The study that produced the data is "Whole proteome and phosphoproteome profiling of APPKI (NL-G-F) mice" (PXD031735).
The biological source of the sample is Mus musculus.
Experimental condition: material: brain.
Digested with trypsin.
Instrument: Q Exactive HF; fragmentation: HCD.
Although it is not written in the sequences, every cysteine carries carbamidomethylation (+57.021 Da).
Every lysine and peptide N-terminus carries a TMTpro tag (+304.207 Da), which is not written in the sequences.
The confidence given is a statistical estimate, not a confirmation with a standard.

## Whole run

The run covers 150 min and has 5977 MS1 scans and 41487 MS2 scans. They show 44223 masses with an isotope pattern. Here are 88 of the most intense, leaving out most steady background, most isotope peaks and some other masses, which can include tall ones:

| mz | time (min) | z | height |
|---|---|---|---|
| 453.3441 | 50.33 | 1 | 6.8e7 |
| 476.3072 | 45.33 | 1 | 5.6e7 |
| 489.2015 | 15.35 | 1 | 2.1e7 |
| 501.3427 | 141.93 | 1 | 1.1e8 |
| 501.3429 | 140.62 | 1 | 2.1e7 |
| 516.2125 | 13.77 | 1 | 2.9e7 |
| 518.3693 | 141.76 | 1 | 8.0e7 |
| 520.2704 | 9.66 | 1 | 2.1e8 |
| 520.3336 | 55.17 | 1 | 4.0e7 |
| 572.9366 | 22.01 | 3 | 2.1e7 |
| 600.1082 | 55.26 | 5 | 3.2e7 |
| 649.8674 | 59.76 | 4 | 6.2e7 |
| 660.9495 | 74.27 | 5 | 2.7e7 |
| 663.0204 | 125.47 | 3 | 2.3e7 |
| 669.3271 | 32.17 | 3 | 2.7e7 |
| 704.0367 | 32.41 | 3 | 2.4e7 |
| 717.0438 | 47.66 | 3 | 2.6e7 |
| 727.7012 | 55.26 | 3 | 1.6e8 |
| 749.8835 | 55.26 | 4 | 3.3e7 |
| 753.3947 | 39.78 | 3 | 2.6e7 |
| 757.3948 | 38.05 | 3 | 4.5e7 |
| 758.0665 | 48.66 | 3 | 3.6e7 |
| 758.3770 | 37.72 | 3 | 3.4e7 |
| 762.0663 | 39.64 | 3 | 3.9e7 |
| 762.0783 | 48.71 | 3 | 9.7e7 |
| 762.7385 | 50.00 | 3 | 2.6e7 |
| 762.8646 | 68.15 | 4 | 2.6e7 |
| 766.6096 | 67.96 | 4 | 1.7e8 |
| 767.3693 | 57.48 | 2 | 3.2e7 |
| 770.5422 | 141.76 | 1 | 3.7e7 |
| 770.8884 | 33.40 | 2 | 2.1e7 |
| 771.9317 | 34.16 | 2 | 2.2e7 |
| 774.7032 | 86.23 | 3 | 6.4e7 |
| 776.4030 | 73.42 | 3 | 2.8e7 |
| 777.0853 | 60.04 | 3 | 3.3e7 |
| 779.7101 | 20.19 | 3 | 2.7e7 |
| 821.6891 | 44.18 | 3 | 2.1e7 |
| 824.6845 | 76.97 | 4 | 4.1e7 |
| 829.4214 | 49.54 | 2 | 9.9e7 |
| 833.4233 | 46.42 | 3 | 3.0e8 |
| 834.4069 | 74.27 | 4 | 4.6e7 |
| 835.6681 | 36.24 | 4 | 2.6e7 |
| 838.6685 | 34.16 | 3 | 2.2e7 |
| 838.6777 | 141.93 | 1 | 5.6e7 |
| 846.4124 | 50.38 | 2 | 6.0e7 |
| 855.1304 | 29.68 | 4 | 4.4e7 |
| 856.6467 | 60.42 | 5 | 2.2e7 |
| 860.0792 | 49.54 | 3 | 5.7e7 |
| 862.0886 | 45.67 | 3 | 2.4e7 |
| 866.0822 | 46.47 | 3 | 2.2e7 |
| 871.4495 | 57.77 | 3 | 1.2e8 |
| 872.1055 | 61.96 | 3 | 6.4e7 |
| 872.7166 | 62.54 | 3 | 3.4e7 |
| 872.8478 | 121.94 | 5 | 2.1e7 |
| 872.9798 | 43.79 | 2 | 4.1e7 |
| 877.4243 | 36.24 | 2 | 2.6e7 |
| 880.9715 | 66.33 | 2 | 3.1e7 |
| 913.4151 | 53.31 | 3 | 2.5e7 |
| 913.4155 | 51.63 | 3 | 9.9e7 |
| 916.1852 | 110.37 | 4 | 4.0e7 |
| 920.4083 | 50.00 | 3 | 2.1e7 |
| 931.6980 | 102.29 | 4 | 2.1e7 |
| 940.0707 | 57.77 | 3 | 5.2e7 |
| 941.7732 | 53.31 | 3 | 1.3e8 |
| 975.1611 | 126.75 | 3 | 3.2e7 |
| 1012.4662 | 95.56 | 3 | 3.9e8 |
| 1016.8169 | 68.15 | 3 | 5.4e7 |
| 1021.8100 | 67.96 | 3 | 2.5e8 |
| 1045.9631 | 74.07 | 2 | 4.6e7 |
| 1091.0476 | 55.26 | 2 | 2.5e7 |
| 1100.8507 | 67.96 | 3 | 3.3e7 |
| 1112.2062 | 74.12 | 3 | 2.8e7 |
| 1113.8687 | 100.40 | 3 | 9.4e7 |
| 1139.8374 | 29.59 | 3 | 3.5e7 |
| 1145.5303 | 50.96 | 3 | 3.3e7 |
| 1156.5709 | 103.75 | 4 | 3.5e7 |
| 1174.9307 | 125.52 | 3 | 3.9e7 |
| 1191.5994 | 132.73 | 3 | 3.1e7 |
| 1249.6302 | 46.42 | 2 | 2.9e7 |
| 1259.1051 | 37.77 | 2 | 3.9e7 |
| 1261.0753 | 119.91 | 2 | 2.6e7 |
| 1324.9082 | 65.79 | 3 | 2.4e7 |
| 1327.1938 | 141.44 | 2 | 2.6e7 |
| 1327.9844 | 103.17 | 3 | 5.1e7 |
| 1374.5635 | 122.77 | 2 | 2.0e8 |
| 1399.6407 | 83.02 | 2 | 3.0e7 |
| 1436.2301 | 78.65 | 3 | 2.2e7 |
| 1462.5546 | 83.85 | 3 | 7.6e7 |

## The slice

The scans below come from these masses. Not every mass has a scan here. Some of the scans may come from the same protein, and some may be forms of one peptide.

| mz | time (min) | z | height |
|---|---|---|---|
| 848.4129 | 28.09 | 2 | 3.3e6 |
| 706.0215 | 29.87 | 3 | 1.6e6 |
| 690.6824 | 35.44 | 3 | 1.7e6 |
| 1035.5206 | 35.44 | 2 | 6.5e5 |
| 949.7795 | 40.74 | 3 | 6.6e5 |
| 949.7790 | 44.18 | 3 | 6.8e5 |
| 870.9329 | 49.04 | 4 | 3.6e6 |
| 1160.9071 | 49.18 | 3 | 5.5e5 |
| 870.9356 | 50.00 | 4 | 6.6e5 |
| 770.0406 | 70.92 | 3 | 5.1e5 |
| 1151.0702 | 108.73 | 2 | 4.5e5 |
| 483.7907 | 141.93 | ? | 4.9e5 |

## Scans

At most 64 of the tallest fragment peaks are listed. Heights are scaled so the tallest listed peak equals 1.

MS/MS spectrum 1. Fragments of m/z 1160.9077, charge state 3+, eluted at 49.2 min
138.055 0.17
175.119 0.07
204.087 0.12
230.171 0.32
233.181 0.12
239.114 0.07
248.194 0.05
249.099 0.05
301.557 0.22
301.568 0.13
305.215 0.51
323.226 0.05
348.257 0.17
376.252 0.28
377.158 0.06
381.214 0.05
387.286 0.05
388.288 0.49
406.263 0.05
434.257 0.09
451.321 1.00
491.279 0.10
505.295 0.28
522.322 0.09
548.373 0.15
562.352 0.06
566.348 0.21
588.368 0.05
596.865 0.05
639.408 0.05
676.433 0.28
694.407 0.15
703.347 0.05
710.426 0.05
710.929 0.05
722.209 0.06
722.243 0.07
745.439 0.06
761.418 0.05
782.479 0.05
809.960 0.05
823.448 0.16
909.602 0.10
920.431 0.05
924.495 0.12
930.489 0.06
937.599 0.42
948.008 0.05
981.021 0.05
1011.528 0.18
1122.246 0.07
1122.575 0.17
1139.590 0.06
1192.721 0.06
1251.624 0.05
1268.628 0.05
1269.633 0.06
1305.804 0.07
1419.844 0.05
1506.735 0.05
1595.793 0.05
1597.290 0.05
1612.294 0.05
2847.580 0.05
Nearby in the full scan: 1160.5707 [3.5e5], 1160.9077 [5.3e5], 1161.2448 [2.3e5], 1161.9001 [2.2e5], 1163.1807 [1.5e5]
Leading candidate: AEKPSALNS[Phospho]EEETHEQSTEQDK at M+1
Conf.: fairly confident
Runners-up: AEKPSALNSEEET[Phospho]HEQSTEQDK at M+1, doubtful
These differ only in where the modification sits.
Source protein: SPARC-like protein 1 (Sparcl1, P70663)
Fragment matches (top candidate): y(1) at 451.321; y(2) at 566.348; y(3) at 694.407; y(4) at 823.448; y(5) at 924.495; y(6) at 1011.528; y(7) at 1139.590; y(8) at 1268.628; y(9)^2 at 703.347; y(10) at 1506.735; b(1) at 376.252; b(2) at 505.295; b(3) at 937.599; b(6) at 1192.721; b(6)^2 at 596.865; b(7) at 1305.804; b(8) at 1419.844; b(8)^2 at 710.426; a(1) at 348.257; a(3) at 909.602; internal TH at 239.114; internal EK at 562.352; tag ion at 305.215; b(8)^2 isotope at 710.929; y(8) isotope at 1269.633

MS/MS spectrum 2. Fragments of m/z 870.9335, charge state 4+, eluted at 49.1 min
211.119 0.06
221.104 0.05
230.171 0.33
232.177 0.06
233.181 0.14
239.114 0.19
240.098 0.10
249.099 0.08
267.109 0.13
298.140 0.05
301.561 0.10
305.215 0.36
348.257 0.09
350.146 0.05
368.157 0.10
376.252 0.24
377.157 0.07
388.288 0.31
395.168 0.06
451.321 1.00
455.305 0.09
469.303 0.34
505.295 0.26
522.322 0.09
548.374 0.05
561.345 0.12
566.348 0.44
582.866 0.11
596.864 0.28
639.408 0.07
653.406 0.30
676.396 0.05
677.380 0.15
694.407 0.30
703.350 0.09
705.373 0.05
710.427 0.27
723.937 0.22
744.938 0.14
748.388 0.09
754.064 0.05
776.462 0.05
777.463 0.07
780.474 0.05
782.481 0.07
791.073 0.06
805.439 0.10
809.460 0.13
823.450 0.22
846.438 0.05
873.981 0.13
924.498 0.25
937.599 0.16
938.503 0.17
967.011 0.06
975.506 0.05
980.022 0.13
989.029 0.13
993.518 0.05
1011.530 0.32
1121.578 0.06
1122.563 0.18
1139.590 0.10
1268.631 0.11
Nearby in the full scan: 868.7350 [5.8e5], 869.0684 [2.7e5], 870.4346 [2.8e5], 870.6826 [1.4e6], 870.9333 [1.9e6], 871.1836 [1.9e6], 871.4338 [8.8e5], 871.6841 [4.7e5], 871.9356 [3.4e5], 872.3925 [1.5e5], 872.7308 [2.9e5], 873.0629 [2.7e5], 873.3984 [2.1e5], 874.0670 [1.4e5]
Leading candidate: AEKPSALNS[Phospho]EEETHEQSTEQDK at M+1
Conf.: confident
Runners-up: none
Source protein: SPARC-like protein 1 (Sparcl1, P70663)
Fragment matches: y(1) at 451.321; y(2) at 566.348; y(3) at 694.407; y(4) at 823.450; y(5) at 924.498; y(6) at 1011.530; y(7) at 1139.590; y(8) at 1268.631; y(9)^2 at 703.350; b(1) at 376.252; b(2) at 505.295; b(3) at 937.599; b(3)^2 at 469.303; b(5)^2 at 561.345; b(6)^2 at 596.864; b(7)^2 at 653.406; b(8)^2 at 710.427; y(3)-H2O at 676.396; y(3)-NH3 at 677.380; y(4)-H2O at 805.439; y(6)-H2O at 993.518; y(7)-H2O at 1121.578; y(7)-NH3 at 1122.563; b(9)-H3PO4^2 at 744.938; b(10)-H3PO4^2 at 809.460; b(11)-H3PO4^2 at 873.981; b(12)-H3PO4^2 at 938.503; b(13)-H3PO4^2 at 989.029; a(1) at 348.257; internal TH-CO at 211.119; internal TH-H2O at 221.104; internal TH at 239.114; internal HE-H2O at 249.099; internal HE at 267.109; internal ETH-H2O at 350.146; internal ETH at 368.157; internal HEQ-H2O at 377.157; internal HEQ at 395.168; tag ion at 305.215

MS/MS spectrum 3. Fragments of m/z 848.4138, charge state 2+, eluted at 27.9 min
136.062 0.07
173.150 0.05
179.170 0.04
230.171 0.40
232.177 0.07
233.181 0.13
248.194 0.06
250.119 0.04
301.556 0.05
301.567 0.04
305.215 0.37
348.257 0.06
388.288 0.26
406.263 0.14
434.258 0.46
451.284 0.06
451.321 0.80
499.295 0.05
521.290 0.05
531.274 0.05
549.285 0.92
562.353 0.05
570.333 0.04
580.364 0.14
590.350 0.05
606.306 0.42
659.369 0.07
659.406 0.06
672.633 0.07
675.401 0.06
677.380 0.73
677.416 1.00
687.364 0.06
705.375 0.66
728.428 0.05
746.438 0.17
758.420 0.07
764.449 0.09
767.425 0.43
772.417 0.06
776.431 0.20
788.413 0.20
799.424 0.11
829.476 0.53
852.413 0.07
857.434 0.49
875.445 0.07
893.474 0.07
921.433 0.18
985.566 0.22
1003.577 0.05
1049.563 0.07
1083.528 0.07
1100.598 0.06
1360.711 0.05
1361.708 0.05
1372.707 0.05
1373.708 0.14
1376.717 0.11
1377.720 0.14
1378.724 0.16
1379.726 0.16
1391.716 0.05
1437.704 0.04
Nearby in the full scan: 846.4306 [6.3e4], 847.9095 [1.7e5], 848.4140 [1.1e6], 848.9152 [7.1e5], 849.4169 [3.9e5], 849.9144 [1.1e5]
Leading candidate: EDGVM[Oxidation]S[Phospho]PEK
Conf.: confident
Runners-up: none
Source protein: Reticulon-4 (Rtn4, Q99P72)
Fragment matches: y(1) at 451.321; y(2) at 580.364; y(3) at 677.416; b(1) at 434.258; b(2) at 549.285; b(3) at 606.306; b(4) at 705.375; b(5) at 852.413; y(2)-H2O at 562.353; y(3)-H2O at 659.406; y(4)-H3PO4 at 746.438; y(5)-H3PO4 at 893.474; y(7)-H3PO4 at 1049.563; b(2)-H2O at 531.274; b(4)-H2O at 687.364; b(5)-CH4SO at 788.413; b(6)-H3PO4 at 921.433; a(1) at 406.263; a(2) at 521.290; a(4) at 677.380; parent-H3PO4^2 at 799.424; tag ion at 305.215

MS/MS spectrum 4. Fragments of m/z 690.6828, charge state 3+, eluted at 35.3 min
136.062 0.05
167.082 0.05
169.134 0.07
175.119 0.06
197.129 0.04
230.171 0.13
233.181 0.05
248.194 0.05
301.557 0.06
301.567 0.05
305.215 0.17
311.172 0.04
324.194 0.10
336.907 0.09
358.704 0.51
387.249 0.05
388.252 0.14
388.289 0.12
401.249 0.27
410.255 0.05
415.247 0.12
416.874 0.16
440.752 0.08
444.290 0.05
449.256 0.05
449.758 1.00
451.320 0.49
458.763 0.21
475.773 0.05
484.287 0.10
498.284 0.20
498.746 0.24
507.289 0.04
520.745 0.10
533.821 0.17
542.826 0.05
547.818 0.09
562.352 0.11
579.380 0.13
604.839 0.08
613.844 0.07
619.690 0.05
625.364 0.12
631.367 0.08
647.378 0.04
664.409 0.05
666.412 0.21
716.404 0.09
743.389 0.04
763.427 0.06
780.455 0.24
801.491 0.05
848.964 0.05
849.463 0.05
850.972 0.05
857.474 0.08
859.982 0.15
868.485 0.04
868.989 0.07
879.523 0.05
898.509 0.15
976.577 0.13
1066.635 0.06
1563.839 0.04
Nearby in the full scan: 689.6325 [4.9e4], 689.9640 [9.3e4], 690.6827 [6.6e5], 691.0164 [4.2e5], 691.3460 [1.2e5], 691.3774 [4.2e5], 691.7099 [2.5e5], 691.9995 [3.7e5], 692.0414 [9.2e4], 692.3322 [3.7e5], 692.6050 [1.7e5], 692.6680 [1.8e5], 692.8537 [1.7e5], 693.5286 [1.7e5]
Leading candidate: REGS[Phospho]LS[Phospho]PVNSQK
Conf.: confident
Runners-up: none
Source protein: E3 ubiquitin-protein ligase HECW1 (Hecw1, Q8K4P8)
Fragment matches: y(1) at 451.320; y(2) at 579.380; y(3) at 666.412; y(4) at 780.455; y(5) at 879.523; y(6) at 976.577; b(3) at 647.378; b(3)^2 at 324.194; y(4)-NH3 at 763.427; b(4)-H3PO4 at 716.404; b(4)-H3PO4^2 at 358.704; b(5)-H3PO4^2 at 415.247; b(6)-H3PO4^2 at 498.746; internal PVN at 311.172; tag ion at 305.215

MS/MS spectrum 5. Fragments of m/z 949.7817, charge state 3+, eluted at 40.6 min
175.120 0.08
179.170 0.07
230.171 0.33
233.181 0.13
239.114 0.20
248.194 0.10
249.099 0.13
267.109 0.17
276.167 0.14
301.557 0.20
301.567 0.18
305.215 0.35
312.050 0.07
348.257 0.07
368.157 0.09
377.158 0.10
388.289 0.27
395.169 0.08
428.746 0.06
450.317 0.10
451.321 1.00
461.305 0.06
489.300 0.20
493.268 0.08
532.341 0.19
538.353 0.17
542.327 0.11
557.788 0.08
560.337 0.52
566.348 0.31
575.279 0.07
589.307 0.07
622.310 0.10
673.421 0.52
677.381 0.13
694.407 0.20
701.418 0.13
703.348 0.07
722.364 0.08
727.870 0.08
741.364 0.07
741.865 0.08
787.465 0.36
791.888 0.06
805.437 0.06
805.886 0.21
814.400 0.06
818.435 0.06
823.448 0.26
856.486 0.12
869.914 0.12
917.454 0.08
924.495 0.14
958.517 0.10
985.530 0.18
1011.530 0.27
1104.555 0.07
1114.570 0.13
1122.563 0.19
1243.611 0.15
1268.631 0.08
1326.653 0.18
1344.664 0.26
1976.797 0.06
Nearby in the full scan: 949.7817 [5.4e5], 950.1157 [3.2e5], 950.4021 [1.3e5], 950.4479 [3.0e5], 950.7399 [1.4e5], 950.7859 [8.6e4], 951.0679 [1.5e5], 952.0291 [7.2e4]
Leading candidate: PSALNS[Phospho]EEETHEQSTEQDK
Conf.: confident
Runners-up: none
Source protein: SPARC-like protein 1 (Sparcl1, P70663)
Fragment matches: y(1) at 451.321; y(2) at 566.348; y(3) at 694.407; y(4) at 823.448; y(5) at 924.495; y(6) at 1011.530; y(8) at 1268.631; y(9)^2 at 703.348; b(2) at 489.300; b(3) at 560.337; b(4) at 673.421; b(5) at 787.465; y(3)-NH3 at 677.381; y(4)-H2O at 805.437; y(7)-NH3 at 1122.563; b(3)-H2O at 542.327; b(6)-H3PO4 at 856.486; b(7)-H3PO4 at 985.530; b(8)-H3PO4 at 1114.570; b(9)-H3PO4 at 1243.611; b(10)-H3PO4 at 1344.664; b(11)-H3PO4^2 at 741.364; b(12)-H3PO4^2 at 805.886; b(13)-H3PO4^2 at 869.914; a(2) at 461.305; a(3) at 532.341; internal TH at 239.114; internal HE-H2O at 249.099; internal HE at 267.109; internal ETH at 368.157; internal HEQ-H2O at 377.158; internal HEQ at 395.169; tag ion at 305.215; b(11)-H3PO4^2 isotope at 741.865

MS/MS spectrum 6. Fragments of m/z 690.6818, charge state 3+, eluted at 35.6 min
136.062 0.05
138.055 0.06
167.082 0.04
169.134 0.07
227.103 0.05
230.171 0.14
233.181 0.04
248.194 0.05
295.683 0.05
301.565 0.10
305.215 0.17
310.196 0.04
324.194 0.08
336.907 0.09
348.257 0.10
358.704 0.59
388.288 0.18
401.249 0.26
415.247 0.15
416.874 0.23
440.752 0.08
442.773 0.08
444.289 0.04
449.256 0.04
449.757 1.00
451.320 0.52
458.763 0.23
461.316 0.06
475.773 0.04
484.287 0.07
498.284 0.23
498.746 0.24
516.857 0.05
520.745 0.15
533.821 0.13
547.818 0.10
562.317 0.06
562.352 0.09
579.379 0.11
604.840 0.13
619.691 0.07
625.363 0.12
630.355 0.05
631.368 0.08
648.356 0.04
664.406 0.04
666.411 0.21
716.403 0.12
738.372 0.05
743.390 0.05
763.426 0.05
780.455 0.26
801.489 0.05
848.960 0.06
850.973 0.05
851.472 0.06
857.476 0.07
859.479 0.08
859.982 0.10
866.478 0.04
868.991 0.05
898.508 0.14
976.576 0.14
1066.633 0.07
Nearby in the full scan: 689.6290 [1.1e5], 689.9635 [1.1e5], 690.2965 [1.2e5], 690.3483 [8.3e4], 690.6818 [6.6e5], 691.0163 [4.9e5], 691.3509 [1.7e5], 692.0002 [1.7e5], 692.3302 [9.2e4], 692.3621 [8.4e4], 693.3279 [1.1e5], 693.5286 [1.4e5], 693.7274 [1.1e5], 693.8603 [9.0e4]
Same precursor as scan 4 and at about the same time. Shared peaks include scan 4's b(3)^2, y(1), y(2), y(3), y(4) and y(6).
Leading candidate: REGS[Phospho]LS[Phospho]PVNSQK
Conf.: confident
Runners-up: none
Source protein: E3 ubiquitin-protein ligase HECW1 (Hecw1, Q8K4P8)
Fragment matches: y(1) at 451.320; y(2) at 579.379; y(3) at 666.411; y(4) at 780.455; y(6) at 976.576; b(1) at 461.316; b(2)^2 at 295.683; b(3)^2 at 324.194; y(2)-NH3 at 562.352; y(4)-NH3 at 763.426; b(3)-NH3 at 630.355; b(4)-H3PO4 at 716.403; b(4)-H3PO4^2 at 358.704; b(5)-H3PO4^2 at 415.247; b(6)-H3PO4^2 at 498.746; tag ion at 305.215

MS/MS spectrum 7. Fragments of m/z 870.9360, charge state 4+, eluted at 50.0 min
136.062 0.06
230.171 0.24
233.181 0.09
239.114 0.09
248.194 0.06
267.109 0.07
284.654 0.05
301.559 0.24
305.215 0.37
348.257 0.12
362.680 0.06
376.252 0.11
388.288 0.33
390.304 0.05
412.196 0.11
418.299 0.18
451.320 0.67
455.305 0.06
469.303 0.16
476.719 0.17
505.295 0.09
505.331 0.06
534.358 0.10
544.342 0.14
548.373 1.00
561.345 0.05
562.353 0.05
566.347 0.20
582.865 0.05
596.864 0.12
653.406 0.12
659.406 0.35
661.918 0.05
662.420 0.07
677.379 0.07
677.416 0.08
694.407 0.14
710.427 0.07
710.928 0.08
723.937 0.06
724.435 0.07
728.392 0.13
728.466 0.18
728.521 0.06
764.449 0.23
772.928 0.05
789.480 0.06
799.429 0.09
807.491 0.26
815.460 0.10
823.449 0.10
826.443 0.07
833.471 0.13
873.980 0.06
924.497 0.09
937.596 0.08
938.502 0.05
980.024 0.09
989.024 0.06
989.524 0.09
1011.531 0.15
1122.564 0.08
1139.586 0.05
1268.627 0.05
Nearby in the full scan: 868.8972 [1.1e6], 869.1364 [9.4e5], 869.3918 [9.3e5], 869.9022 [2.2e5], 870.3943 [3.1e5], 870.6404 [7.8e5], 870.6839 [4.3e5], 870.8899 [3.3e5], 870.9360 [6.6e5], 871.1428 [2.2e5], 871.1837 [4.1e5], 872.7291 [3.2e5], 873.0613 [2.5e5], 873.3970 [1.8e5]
Leading candidate: AEKPSALNS[Phospho]EEETHEQSTEQDK at M+1
Conf.: fairly confident
Runners-up: none
Source protein: SPARC-like protein 1 (Sparcl1, P70663)
Fragment matches: y(1) at 451.320; y(2) at 566.347; y(3) at 694.407; y(4) at 823.449; y(5) at 924.497; y(6) at 1011.531; y(7) at 1139.586; y(8) at 1268.627; b(1) at 376.252; b(2) at 505.295; b(3) at 937.596; b(3)^2 at 469.303; b(5)^2 at 561.345; b(6)^2 at 596.864; b(7)^2 at 653.406; b(8)^2 at 710.427; y(3)-NH3 at 677.379; y(7)-NH3 at 1122.564; b(11)-H3PO4^2 at 873.980; b(12)-H3PO4^2 at 938.502; b(13)-H3PO4^2 at 989.024; a(1) at 348.257; internal EKP at 659.406; tag ion at 305.215; b(8)^2 isotope at 710.928; b(13)-H3PO4^2 isotope at 989.524

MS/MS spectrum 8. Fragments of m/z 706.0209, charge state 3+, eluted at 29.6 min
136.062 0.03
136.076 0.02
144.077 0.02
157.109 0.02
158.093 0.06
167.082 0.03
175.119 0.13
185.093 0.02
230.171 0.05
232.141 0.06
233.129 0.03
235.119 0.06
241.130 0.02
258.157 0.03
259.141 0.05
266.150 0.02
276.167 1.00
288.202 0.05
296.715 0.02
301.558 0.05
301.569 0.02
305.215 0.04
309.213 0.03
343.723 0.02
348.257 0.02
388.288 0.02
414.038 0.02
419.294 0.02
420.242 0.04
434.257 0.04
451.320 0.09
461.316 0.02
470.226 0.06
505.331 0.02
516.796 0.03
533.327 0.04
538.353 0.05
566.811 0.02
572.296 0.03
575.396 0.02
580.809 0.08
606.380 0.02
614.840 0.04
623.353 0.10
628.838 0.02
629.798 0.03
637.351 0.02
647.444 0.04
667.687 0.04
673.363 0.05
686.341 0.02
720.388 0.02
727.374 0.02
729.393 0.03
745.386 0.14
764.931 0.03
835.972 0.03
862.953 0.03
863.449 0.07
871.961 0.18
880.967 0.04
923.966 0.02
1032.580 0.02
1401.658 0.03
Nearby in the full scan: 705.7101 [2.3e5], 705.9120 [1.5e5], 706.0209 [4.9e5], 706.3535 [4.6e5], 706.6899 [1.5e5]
Leading candidate: RRS[Phospho]ESSGNLPSVADTR
Conf.: leaning
Runners-up: RRSESS[Phospho]GNLPSVADTR, doubtful; RRSES[Phospho]SGNLPSVADTR, doubtful
These differ only in where the modification sits.
Source protein: A-kinase anchor protein 1, mitochondrial (Akap1, O08715)
Fragment matches (top candidate): y(1) at 175.119; y(2) at 276.167; y(7) at 745.386; b(1) at 461.316; b(2)^2 at 309.213; b(8)^2 at 629.798; b(9)^2 at 686.341; y(1)-H2O at 157.109; y(1)-NH3 at 158.093; y(2)-H2O at 258.157; y(2)-NH3 at 259.141; y(7)-H2O at 727.374; y(14)-H3PO4 at 1401.658; b(3)-H3PO4^2 at 343.723; b(8)-H3PO4^2 at 580.809; b(9)-H3PO4^2 at 637.351; b(11)-H3PO4^2 at 729.393; b(14)-H3PO4^2 at 871.961; parent-H3PO4^3 at 673.363; internal PS-H2O at 167.082; internal PS at 185.093; internal PSVAD at 470.226; tag ion at 305.215

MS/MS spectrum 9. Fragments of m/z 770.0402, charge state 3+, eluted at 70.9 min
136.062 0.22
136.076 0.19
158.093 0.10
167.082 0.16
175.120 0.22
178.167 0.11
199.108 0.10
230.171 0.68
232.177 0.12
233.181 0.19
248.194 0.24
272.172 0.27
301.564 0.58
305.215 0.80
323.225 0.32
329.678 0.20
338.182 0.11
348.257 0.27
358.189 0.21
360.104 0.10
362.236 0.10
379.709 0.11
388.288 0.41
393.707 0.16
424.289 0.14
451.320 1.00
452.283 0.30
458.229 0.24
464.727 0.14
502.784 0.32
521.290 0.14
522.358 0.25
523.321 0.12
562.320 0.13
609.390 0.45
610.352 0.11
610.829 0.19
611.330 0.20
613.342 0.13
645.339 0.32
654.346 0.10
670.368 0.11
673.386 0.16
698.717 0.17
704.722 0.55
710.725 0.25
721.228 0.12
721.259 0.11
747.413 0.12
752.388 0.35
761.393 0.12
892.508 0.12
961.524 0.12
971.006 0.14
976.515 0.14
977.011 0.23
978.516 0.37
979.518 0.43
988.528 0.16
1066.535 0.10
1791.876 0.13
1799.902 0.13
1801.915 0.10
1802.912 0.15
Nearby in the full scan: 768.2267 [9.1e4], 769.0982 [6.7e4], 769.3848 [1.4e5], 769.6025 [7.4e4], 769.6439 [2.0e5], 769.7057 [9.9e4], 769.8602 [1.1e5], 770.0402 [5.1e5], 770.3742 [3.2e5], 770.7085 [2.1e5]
Leading candidate: FASHTRFS[Phospho]SVDS[Phospho]AK
Conf.: tentative
Runners-up: FASHTRFS[Phospho]S[Phospho]VDSAK, doubtful
These differ only in where the modification sits.
Source protein: E3 ubiquitin-protein ligase HECW1 (Hecw1, Q8K4P8)
Fragment matches (top candidate): y(1) at 451.320; y(2) at 522.358; b(1) at 452.283; b(2) at 523.321; b(3) at 610.352; b(4) at 747.413; b(6)^2 at 502.784; y(6)-H3PO4 at 892.508; b(8)-H3PO4^2 at 610.829; b(9)-H3PO4^2 at 654.346; b(11)-H3PO4^2 at 761.393; a(1) at 424.289; tag ion at 305.215; b(8)-H3PO4^2 isotope at 611.330

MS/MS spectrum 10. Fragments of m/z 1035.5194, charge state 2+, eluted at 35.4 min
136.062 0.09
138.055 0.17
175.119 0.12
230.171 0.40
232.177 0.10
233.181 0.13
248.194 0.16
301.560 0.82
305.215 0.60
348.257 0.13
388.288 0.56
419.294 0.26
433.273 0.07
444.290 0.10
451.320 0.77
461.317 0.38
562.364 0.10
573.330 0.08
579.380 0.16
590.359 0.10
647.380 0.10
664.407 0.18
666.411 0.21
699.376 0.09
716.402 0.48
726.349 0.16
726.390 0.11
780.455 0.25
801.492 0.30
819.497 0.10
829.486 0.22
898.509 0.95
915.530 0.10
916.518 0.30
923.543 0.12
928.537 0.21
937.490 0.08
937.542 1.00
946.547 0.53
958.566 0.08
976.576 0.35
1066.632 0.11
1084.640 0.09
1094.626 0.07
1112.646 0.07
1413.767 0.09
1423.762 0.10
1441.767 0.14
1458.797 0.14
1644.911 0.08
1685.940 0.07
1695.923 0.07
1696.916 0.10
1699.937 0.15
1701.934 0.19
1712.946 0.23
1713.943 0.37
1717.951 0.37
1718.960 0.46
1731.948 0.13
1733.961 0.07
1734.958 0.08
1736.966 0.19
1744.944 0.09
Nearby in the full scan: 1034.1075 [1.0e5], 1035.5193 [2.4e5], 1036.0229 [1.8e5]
The same neutral mass as scan 6, at another charge and at about the same time. Recurring here: scan 6's b(1), y(1), y(2), y(3), y(4) and y(6).
Leading candidate: REGS[Phospho]LS[Phospho]PVNSQK
Conf.: confident
Runners-up: none
Source protein: E3 ubiquitin-protein ligase HECW1 (Hecw1, Q8K4P8)
Fragment matches: y(1) at 451.320; y(2) at 579.380; y(3) at 666.411; y(4) at 780.455; y(6) at 976.576; b(1) at 461.317; b(2) at 590.359; b(3) at 647.380; y(6)-H2O at 958.566; b(2)-NH3 at 573.330; b(4)-H3PO4 at 716.402; b(5)-H3PO4 at 829.486; a(2) at 562.364; tag ion at 305.215

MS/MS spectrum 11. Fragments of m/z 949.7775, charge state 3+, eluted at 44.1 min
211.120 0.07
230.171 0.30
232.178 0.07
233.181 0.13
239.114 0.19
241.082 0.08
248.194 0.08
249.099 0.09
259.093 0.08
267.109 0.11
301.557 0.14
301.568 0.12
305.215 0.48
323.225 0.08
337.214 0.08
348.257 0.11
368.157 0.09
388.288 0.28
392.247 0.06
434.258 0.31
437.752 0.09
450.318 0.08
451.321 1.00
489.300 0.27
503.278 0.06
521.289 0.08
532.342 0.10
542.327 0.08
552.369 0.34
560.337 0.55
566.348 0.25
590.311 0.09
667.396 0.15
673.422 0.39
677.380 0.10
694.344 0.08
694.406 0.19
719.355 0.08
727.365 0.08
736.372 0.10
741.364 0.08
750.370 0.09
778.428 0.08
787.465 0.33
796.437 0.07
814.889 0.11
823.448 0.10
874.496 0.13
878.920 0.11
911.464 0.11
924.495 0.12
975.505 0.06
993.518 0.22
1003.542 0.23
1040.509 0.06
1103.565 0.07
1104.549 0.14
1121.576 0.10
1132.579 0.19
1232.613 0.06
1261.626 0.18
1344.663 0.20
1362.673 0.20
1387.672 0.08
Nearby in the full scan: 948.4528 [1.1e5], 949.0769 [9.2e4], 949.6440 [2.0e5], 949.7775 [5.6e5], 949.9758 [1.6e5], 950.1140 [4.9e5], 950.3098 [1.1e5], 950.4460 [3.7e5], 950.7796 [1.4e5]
The same precursor as scan 5, but 3 min later. A modification may sit on another residue here, which would move the fragments between the two sites. Shared peaks include that scan's b(3), b(4), b(5), y(1), y(2), y(3), y(4) and y(5).
Leading candidate: PSALNSEEETHEQS[Phospho]TEQDK
Conf.: fairly confident
Runners-up: PSALNSEEETHEQST[Phospho]EQDK, doubtful
These differ only in where the modification sits.
Source protein: SPARC-like protein 1 (Sparcl1, P70663)
Fragment matches (top candidate): y(1) at 451.321; y(2) at 566.348; y(3) at 694.406; y(4) at 823.448; y(5) at 924.495; b(2) at 489.300; b(3) at 560.337; b(4) at 673.422; b(5) at 787.465; b(6) at 874.496; b(7) at 1003.542; b(8) at 1132.579; b(9) at 1261.626; b(10) at 1362.673; b(11)^2 at 750.370; b(12)^2 at 814.889; b(13)^2 at 878.920; y(3)-NH3 at 677.380; y(6)-H3PO4 at 993.518; y(7)-H3PO4 at 1121.576; y(9)-H3PO4 at 1387.672; y(9)-H3PO4^2 at 694.344; b(3)-H2O at 542.327; b(10)-H2O at 1344.663; b(11)-H2O^2 at 741.364; a(3) at 532.342; internal TH-CO at 211.120; internal TH at 239.114; internal EE-H2O at 241.082; internal HE-H2O at 249.099; internal EE at 259.093; internal HE at 267.109; internal ETH at 368.157; tag ion at 305.215

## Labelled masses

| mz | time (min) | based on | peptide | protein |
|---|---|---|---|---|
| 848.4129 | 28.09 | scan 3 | EDGVM[Oxidation]S[Phospho]PEK | Rtn4 |
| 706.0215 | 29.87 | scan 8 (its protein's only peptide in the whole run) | RRS[Phospho]ESSGNLPSVADTR (site uncertain) | Akap1 (rests on one peptide) |
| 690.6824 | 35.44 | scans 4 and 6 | REGS[Phospho]LS[Phospho]PVNSQK | Hecw1 |
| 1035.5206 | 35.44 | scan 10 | REGS[Phospho]LS[Phospho]PVNSQK | Hecw1 |
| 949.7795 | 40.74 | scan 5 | PSALNS[Phospho]EEETHEQSTEQDK | Sparcl1 |
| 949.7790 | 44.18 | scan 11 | PSALNSEEETHEQS[Phospho]TEQDK (site uncertain) | Sparcl1 |
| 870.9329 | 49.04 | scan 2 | AEKPSALNS[Phospho]EEETHEQSTEQDK at M+1 | Sparcl1 |
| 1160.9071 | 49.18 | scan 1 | AEKPSALNS[Phospho]EEETHEQSTEQDK at M+1 (site uncertain) | Sparcl1 |
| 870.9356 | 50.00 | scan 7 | AEKPSALNS[Phospho]EEETHEQSTEQDK at M+1 | Sparcl1 |
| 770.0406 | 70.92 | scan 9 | FASHTRFS[Phospho]SVDS[Phospho]AK (site uncertain) | Hecw1 |
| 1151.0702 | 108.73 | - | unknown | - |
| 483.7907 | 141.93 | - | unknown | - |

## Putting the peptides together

- Scans 1, 2, 5, 7 and 11: 2 peptides of SPARC-like protein 1 (Sparcl1, P70663). These scans cover residues 62-83 of its 650 residues.
- Scans 4, 6, 9 and 10: 2 peptides of E3 ubiquitin-protein ligase HECW1 (Hecw1, Q8K4P8). These scans cover residues 710-723 and 932-943 of its 1604 residues.